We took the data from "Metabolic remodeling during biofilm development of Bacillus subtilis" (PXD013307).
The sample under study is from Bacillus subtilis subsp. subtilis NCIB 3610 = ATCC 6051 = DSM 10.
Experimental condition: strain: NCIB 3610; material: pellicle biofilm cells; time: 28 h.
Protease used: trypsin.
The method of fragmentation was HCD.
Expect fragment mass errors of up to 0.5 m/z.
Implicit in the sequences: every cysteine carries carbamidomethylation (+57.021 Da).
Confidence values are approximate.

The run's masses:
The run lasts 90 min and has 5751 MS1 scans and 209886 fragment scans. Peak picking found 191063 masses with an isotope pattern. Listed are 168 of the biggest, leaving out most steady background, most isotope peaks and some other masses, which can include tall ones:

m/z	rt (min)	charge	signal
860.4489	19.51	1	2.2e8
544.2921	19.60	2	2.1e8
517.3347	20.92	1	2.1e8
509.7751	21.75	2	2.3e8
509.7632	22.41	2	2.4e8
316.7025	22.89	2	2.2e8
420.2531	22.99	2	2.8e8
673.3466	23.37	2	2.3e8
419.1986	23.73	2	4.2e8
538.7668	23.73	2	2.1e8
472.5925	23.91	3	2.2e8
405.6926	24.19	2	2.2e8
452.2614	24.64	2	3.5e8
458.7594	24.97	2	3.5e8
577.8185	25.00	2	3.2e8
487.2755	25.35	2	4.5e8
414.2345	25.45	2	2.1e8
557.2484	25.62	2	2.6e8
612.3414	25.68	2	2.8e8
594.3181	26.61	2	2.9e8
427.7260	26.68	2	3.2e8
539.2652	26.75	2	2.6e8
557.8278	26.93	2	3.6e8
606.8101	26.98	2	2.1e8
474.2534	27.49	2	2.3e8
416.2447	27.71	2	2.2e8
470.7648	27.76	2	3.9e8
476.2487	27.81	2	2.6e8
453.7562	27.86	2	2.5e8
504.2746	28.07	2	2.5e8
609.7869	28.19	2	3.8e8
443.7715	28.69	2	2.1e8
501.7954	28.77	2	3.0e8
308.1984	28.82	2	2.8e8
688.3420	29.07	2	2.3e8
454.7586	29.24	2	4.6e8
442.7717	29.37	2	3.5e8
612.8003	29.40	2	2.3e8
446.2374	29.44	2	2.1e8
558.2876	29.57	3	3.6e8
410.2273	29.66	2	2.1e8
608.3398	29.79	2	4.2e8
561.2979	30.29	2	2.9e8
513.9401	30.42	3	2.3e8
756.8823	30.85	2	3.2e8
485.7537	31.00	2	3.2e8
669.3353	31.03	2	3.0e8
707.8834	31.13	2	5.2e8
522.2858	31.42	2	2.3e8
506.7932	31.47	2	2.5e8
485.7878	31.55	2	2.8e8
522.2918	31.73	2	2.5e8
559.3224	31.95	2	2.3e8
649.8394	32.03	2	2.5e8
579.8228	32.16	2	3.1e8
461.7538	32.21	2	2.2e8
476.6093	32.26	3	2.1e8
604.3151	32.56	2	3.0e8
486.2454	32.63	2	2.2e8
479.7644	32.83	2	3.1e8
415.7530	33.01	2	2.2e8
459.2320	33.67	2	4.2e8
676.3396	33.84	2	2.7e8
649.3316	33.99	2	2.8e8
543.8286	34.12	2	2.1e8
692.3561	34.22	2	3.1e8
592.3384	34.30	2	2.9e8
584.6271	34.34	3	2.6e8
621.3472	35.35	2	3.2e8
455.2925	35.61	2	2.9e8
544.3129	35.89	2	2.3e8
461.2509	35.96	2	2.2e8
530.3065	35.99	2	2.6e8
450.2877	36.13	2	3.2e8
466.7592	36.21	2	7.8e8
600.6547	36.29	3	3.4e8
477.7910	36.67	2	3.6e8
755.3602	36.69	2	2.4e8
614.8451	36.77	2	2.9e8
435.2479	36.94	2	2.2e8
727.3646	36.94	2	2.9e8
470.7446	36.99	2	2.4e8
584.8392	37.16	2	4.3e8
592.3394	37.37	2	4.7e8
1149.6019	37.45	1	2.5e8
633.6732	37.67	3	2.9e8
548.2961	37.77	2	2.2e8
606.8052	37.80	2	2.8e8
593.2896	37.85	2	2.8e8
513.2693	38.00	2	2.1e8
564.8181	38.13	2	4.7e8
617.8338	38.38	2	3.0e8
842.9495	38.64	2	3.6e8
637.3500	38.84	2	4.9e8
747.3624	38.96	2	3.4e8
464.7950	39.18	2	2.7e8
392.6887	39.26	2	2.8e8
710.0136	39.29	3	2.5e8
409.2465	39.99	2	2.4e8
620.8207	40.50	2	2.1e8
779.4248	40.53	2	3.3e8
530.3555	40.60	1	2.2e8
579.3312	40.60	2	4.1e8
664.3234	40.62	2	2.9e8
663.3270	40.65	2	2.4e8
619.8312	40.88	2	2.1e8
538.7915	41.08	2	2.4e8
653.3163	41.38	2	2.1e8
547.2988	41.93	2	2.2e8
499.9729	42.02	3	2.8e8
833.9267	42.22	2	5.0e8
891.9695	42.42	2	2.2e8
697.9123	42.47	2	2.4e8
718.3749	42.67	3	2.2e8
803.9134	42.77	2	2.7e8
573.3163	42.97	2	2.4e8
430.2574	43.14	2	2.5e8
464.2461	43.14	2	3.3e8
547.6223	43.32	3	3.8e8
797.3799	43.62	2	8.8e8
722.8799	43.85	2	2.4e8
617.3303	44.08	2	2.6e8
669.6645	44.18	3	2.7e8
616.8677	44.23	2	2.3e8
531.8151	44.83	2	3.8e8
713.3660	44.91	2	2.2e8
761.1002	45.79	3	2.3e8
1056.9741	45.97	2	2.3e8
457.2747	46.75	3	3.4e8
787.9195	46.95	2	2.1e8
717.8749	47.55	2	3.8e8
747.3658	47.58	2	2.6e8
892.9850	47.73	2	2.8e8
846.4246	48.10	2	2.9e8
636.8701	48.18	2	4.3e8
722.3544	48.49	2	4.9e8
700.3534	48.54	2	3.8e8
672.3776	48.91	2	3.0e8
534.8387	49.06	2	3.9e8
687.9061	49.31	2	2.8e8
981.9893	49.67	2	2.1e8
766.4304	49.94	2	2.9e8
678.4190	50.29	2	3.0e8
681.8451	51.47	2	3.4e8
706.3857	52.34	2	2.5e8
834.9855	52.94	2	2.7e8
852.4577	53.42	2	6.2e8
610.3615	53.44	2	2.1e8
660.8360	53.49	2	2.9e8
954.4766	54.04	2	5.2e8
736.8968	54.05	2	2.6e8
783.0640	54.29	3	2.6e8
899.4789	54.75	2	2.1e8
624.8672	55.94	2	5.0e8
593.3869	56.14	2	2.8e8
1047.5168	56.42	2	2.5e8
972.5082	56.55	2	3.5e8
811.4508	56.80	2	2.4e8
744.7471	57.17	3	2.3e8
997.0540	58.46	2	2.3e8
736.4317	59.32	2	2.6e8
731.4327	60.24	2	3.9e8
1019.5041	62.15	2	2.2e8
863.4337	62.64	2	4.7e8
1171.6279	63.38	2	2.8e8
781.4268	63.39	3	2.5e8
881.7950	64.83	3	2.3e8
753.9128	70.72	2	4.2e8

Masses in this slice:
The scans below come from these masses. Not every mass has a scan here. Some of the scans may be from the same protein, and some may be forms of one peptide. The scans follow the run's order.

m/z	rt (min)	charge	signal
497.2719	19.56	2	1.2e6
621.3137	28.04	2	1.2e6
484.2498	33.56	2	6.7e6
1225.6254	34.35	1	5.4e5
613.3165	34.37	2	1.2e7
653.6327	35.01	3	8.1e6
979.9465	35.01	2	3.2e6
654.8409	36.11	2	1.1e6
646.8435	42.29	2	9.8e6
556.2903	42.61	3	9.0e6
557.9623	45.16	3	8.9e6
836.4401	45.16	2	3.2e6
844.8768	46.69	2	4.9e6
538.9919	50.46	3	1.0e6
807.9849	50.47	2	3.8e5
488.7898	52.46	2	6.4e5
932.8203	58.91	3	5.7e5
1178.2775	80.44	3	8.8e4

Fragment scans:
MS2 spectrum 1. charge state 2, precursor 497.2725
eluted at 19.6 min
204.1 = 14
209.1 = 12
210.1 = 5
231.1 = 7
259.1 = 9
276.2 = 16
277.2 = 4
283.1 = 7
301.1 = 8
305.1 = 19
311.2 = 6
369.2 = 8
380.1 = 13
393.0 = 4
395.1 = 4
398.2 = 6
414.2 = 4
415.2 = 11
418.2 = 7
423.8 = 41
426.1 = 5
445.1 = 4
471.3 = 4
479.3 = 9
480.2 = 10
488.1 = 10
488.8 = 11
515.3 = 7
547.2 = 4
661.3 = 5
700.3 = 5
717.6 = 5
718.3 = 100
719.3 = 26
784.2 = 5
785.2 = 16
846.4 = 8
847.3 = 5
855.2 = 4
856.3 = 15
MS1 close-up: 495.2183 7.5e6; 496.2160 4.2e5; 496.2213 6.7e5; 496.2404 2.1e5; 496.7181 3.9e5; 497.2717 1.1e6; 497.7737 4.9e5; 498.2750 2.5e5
Match: FKGNELTGK
P(correct): 99%
Annotation: y2 204.1, b2-NH3 259.1, b2 276.2, y3 or a3 305.1, y4 418.2, y8(2+) 423.8, p-H2O(2+) 488.1, y5 547.2, y7-H2O 700.3, y7 718.3, y7 isotope 719.3, y8 846.4

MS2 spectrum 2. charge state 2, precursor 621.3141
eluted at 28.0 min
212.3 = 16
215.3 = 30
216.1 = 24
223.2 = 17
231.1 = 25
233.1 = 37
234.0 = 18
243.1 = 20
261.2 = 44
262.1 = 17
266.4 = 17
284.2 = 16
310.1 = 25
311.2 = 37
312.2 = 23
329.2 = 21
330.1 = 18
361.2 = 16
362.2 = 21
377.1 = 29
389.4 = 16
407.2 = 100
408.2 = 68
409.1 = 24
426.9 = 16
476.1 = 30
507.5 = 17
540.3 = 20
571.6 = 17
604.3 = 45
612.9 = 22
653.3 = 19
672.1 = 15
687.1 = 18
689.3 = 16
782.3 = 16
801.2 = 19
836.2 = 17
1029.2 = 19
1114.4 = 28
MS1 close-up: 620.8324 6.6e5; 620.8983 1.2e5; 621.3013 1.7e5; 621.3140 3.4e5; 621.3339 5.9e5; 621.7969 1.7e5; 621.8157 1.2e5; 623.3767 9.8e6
Match: TLNIQTM(ox)YNK
P(correct): 98%
Annotation: b2 215.3, y2-H2O 243.1, y2 261.2, b3-H2O 311.2, b3 329.2, y3-NH3 407.2, b6-H2O 653.3, y5 672.1, y6-H2O 782.3

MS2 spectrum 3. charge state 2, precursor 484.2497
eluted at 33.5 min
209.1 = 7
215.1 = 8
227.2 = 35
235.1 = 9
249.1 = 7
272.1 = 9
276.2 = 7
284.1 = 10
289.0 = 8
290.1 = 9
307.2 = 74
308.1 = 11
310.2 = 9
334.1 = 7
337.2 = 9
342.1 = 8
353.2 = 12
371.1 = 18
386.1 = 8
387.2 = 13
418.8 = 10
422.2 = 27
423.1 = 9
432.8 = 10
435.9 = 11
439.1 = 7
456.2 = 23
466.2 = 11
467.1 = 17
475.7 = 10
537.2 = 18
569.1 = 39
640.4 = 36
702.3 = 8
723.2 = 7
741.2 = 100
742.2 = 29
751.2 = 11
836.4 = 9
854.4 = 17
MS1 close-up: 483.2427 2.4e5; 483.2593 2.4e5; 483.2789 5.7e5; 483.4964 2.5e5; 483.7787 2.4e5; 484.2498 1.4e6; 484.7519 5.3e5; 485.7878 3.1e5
Match: LLTAFDCK
P(correct): 99%
Annotation: b2-H2O 209.1, b2 227.2, y4-H2O(2+) 276.2, y2-H2O 289.0, y2-NH3 290.1, y2 307.2, b3-H2O 310.2, y6(2+) 371.1, y3 422.2, y3 isotope 423.1, y4 569.1, y5 640.4, y6-H2O 723.2, y6 741.2, y6 isotope 742.2, y7-H2O 836.4, y7 854.4

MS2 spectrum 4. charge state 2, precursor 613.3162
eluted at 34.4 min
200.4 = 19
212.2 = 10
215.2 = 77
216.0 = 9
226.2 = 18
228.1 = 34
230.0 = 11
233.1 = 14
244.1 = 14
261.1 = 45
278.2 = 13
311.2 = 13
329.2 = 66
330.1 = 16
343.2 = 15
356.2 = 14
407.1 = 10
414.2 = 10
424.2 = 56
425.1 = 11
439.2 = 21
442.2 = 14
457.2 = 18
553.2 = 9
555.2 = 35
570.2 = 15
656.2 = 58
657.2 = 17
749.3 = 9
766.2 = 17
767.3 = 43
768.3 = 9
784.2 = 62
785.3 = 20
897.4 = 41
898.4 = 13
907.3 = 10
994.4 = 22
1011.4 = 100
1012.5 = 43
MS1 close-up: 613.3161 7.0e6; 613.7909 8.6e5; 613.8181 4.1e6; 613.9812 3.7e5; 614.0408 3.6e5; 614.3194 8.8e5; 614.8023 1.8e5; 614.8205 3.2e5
Compared with scan 2, this peptide measures about 16.00 Da lighter. The peaks in common include that scan's b2, b3 and y2. Moved by the same mass: scan 2's y5 to 656.2.
Match: TLNIQTMYNK
P(correct): 99%
Annotation: b2 215.2, y2-NH3 244.1, y2 261.1, b3-H2O 311.2, b3 329.2, y3-NH3 407.1, a4 414.2, y3 424.2, b4 442.2, b5-NH3 553.2, y4 555.2, b5 570.2, y5 656.2, y5 isotope 657.2, y6-NH3 767.3, y6-NH3 isotope 768.3, y6 784.2, y7 897.4, y7 isotope 898.4, y8-NH3 994.4, y8 1011.4, y8 isotope 1012.5

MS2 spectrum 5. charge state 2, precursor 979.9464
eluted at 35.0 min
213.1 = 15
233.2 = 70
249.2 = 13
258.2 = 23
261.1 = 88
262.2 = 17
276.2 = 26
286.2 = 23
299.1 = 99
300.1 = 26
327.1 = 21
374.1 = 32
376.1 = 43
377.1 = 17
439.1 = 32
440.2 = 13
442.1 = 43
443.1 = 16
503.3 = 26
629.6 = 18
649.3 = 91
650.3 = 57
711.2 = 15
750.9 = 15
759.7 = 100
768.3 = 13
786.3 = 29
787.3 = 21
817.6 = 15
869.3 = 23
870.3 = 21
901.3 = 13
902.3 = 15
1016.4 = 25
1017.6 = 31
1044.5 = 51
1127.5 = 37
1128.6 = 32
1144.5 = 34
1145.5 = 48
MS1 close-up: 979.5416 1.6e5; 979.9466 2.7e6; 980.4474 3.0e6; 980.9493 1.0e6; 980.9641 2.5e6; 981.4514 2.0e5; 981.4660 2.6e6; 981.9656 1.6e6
Match: YYDPYIQDDHPLYEK
P(correct): 99%
Annotation: y2-H2O 258.2, y2 276.2, a2 299.1, b2 327.1, y3 439.1, y3 isotope 440.2, b3 442.1, b3 isotope 443.1, y10(2+) 629.6, y5 649.3, y12(2+) 759.7, y6-H2O 768.3, y6 786.3, y7 901.3, y8 1016.4, y9-NH3 1127.5, y9-NH3 isotope 1128.6, y9 1144.5

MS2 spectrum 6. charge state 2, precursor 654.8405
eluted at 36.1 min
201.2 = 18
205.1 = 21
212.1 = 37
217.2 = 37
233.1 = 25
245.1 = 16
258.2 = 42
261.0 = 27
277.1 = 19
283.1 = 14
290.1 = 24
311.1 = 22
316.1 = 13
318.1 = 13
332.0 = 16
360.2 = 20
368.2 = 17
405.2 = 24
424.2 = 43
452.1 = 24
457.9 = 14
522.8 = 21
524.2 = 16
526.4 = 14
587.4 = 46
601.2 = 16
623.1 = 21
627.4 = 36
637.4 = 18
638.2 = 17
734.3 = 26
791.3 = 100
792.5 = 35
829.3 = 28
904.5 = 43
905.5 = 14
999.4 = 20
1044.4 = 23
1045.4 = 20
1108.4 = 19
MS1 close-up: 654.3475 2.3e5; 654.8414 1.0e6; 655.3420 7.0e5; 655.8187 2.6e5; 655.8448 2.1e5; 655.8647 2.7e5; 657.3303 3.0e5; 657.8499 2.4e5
Match: TVGM(ox)IGFGAVGQR
P(correct): 99%
Annotation: b2 201.2, b3 258.2, y3 360.2, b4 405.2, y10(2+) 526.4, y6 587.4, y7 734.3, y8 791.3, y9 904.5, y9 isotope 905.5, y11 1108.4

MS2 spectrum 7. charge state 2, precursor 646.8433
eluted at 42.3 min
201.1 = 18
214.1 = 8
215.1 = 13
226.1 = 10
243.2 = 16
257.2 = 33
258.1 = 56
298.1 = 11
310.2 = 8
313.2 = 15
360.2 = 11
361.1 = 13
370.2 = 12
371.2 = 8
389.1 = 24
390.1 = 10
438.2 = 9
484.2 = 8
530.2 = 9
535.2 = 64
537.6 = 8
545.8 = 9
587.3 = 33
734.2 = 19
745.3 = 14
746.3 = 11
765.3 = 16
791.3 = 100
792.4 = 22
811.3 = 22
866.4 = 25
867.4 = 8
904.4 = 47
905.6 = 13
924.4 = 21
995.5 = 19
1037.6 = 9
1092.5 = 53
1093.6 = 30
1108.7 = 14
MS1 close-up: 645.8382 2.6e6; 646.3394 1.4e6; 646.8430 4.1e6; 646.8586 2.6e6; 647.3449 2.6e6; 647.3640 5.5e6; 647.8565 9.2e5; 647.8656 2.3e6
Against scan 6, this peptide measures about 15.99 Da lighter. Recurring here: scan 6's b2, b3, y3, y6, y7, y8 and y9. Moved by the same mass: scan 6's b4 to 389.1, y11 to 1092.5.
Match: TVGMIGFGAVGQR
P(correct): 99%
Annotation: b2 201.1, b3 258.1, y3 360.2, a4 361.1, b4 389.1, b5-H2O 484.2, y5 530.2, y6 587.3, y7 734.2, b8-H2O 745.3, y8 791.3, y8 isotope 792.4, y9 904.4, y9 isotope 905.6, y11 1092.5, y11 isotope 1093.6

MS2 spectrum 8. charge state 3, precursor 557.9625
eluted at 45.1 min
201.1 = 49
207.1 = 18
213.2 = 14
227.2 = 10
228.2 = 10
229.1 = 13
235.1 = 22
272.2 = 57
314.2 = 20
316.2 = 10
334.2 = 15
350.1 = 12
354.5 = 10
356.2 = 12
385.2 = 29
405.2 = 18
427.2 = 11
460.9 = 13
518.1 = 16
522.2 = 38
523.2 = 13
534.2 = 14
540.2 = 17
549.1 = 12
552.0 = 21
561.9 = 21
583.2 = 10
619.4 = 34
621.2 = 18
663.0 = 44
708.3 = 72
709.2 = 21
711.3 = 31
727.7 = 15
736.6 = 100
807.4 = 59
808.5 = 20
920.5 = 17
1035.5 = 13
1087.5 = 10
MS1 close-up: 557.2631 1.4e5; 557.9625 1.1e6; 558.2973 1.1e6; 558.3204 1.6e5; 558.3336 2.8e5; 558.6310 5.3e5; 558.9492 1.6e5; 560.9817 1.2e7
Match: TVFSDSDIVSVHLPR
P(correct): 99%
Annotation: b2 201.1, y2 272.2, y3 385.2, y8(2+) 460.9, y9(2+) 518.1, y4 522.2, y4 isotope 523.2, p-H2O(3+) 552.0, y10(2+) 561.9, y11(2+) 619.4, y5 621.2, y12(2+) 663.0, y6 708.3, y6 isotope 709.2, y13(2+) 736.6, y7 807.4, y7 isotope 808.5, y8 920.5, y9 1035.5

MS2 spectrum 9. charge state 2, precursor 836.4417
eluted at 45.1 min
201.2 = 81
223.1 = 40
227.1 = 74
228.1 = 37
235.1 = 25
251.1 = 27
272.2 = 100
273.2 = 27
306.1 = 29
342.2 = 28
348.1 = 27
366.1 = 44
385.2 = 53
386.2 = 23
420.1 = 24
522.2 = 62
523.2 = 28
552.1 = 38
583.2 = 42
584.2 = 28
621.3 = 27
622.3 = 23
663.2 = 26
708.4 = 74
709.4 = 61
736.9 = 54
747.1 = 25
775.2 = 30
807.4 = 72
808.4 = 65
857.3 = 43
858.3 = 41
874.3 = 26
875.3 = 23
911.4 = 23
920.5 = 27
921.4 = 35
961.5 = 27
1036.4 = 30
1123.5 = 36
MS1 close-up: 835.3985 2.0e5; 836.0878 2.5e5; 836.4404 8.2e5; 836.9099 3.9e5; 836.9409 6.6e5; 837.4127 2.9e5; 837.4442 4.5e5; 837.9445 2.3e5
Same neutral mass as scan 8, at another charge and at about the same time. Shared peaks include that scan's y3, y4, y5, y6, y7, y8, y12(2+) and y13(2+).
Match: TVFSDSDIVSVHLPR
P(correct): 99%
Annotation: b2 201.2, y2 272.2, b3 348.1, y3 385.2, y4 522.2, y4 isotope 523.2, y5 621.3, y12(2+) 663.2, y6 708.4, y13(2+) 736.9, y7 807.4, y8 920.5

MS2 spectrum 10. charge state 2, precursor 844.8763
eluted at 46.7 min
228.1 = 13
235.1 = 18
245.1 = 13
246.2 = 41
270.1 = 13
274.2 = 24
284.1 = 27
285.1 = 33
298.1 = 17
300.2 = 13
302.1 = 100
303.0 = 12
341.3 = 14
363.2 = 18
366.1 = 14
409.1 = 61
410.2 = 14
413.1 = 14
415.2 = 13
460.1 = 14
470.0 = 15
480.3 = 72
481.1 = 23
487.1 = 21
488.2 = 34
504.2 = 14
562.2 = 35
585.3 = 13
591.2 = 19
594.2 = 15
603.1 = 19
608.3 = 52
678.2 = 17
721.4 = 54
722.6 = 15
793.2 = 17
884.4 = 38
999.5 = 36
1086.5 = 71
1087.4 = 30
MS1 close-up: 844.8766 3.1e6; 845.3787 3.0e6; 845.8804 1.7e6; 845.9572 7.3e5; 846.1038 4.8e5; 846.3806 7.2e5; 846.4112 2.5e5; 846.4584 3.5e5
Match: DGEWDSDYLQAYVK
P(correct): 99%
Annotation: y2-H2O 228.1, y2 246.2, a3 274.2, b3-H2O 284.1, b3 302.1, y3 409.1, y3 isotope 410.2, a4 460.1, y4 480.3, y4 isotope 481.1, b4 488.2, b5-H2O 585.3, y5-NH3 591.2, b5 603.1, y5 608.3, y6 721.4, y6 isotope 722.6, y7 884.4, y8 999.5, y9 1086.5, y9 isotope 1087.4

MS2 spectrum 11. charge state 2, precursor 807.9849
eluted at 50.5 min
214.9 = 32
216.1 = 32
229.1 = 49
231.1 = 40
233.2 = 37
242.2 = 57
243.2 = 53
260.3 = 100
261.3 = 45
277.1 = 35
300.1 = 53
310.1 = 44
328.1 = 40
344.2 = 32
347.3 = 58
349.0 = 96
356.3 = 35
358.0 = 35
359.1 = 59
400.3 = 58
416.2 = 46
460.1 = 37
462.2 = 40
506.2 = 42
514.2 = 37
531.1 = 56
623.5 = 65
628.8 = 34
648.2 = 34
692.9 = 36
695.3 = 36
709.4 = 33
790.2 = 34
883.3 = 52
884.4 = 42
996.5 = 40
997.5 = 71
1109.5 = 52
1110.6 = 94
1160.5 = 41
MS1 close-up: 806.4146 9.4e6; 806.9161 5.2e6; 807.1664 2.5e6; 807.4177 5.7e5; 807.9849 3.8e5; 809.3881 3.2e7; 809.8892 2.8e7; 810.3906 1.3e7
Match: AVVVNREDLLFVLK
P(correct): 90%
Annotation: a3 or y2-H2O 242.2, y2 260.3, y3 359.1, y4 506.2, b8 883.3, b9 996.5, b10 1109.5

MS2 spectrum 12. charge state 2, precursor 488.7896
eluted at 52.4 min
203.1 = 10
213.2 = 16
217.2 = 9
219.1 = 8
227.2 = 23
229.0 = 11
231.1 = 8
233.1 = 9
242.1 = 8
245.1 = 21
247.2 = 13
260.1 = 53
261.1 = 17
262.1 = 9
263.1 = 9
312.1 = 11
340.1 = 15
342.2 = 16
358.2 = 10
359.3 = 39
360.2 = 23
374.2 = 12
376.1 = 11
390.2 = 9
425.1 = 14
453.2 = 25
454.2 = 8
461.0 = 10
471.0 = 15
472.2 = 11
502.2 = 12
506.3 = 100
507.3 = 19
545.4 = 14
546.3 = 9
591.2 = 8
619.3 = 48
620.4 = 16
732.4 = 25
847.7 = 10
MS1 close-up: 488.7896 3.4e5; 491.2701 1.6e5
Compared with scan 11, this peptide measures about 638.39 Da lighter. Recurring here: that scan's y2, y3 and y4. Moved by the same mass: that scan's b8 to 245.1 (b2 here), b9 to 358.2 (b3 here), b10 to 471.0 (b4 here).
Match: EDLLFVLK
P(correct): 99%
Annotation: a2 217.2, y2-H2O 242.1, b2 245.1, y2 260.1, b3-H2O 340.1, y3-NH3 342.2, b3 358.2, y3 359.3, b4-H2O 453.2, b4-H2O isotope 454.2, b4 471.0, y4 506.3, y4 isotope 507.3, y5 619.3, y5 isotope 620.4, y6 732.4, y7 847.7

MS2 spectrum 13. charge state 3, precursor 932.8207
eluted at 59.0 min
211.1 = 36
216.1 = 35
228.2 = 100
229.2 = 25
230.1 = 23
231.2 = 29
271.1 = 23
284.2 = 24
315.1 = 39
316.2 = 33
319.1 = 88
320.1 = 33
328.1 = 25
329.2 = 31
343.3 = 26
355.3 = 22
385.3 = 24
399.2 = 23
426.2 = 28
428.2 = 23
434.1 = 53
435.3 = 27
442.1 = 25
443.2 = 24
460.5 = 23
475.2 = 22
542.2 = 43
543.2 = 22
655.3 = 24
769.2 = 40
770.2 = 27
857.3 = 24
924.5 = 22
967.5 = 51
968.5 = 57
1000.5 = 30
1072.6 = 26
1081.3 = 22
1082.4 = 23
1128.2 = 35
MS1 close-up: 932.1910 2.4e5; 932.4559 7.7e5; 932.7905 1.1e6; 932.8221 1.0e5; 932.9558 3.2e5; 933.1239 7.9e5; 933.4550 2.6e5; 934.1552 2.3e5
Match: IDLVTLDYKDNYDQIEQVLKSAGR
P(correct): 45%
Annotation: b6(2+) 328.1, b5 542.2, b6 655.3, y19(2+) 1128.2

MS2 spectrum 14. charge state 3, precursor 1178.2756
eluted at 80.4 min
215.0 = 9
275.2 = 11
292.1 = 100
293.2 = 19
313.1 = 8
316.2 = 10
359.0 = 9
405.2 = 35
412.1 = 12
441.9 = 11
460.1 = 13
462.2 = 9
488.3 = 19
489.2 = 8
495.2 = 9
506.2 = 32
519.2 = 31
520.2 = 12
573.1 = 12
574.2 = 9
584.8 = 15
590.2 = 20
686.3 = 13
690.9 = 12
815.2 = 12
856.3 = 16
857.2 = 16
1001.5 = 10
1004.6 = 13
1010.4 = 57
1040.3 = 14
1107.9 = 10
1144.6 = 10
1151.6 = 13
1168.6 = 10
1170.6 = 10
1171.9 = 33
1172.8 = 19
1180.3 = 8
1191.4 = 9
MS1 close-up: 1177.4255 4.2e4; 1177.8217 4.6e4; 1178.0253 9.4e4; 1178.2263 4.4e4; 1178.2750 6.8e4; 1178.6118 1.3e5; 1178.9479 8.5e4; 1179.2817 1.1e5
Match: YQLTPM(ox)NTLIEGELSDLFAVIQAIHEAPFQK
P(correct): 90%
Annotation: y2 275.2, b2 292.1, b3 405.2, b4 506.2, y4 519.2, y4 isotope 520.2, y5-NH3 573.1, y10(2+) 584.8, y5 590.2, y12(2+) 690.9, y7 856.3, y10 1168.6, b10 1191.4

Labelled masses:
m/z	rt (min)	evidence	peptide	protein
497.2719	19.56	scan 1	FKGNELTGK	yoaD
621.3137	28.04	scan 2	TLNIQTM(ox)YNK	yoaD
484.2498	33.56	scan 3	LLTAFDCK	yoaD
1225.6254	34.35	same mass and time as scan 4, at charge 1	TLNIQTMYNK	yoaD
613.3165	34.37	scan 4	TLNIQTMYNK	yoaD
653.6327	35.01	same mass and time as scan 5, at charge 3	YYDPYIQDDHPLYEK	yoaD
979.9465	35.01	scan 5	YYDPYIQDDHPLYEK	yoaD
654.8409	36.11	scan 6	TVGM(ox)IGFGAVGQR	yoaD
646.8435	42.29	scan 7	TVGMIGFGAVGQR	yoaD
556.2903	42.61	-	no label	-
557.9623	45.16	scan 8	TVFSDSDIVSVHLPR	yoaD
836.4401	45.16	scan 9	TVFSDSDIVSVHLPR	yoaD
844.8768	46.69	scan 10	DGEWDSDYLQAYVK	yoaD
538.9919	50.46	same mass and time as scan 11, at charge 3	AVVVNREDLLFVLK	yoaD
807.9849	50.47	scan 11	AVVVNREDLLFVLK	yoaD
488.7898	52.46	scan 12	EDLLFVLK	yoaD
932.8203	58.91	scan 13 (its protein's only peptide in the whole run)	IDLVTLDYKDNYDQIEQVLKSAGR (only a guess)	Glycosyltransferase (A0A162UAY6), if the peptide is right (rests on one peptide)
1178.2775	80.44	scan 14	YQLTPM(ox)NTLIEGELSDLFAVIQAIHEAPFQK	yqgV

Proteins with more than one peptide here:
- Scans 1, 2, 3, 4, 5, 6, 7, 8, 9, 10, 11 and 12: 9 peptides of Putative 2-hydroxyacid dehydrogenase YoaD (yoaD, O34815). These scans cover residues 142-177, 181-188, 191-205, 210-224, 252-265 and 328-337 of its 344 residues.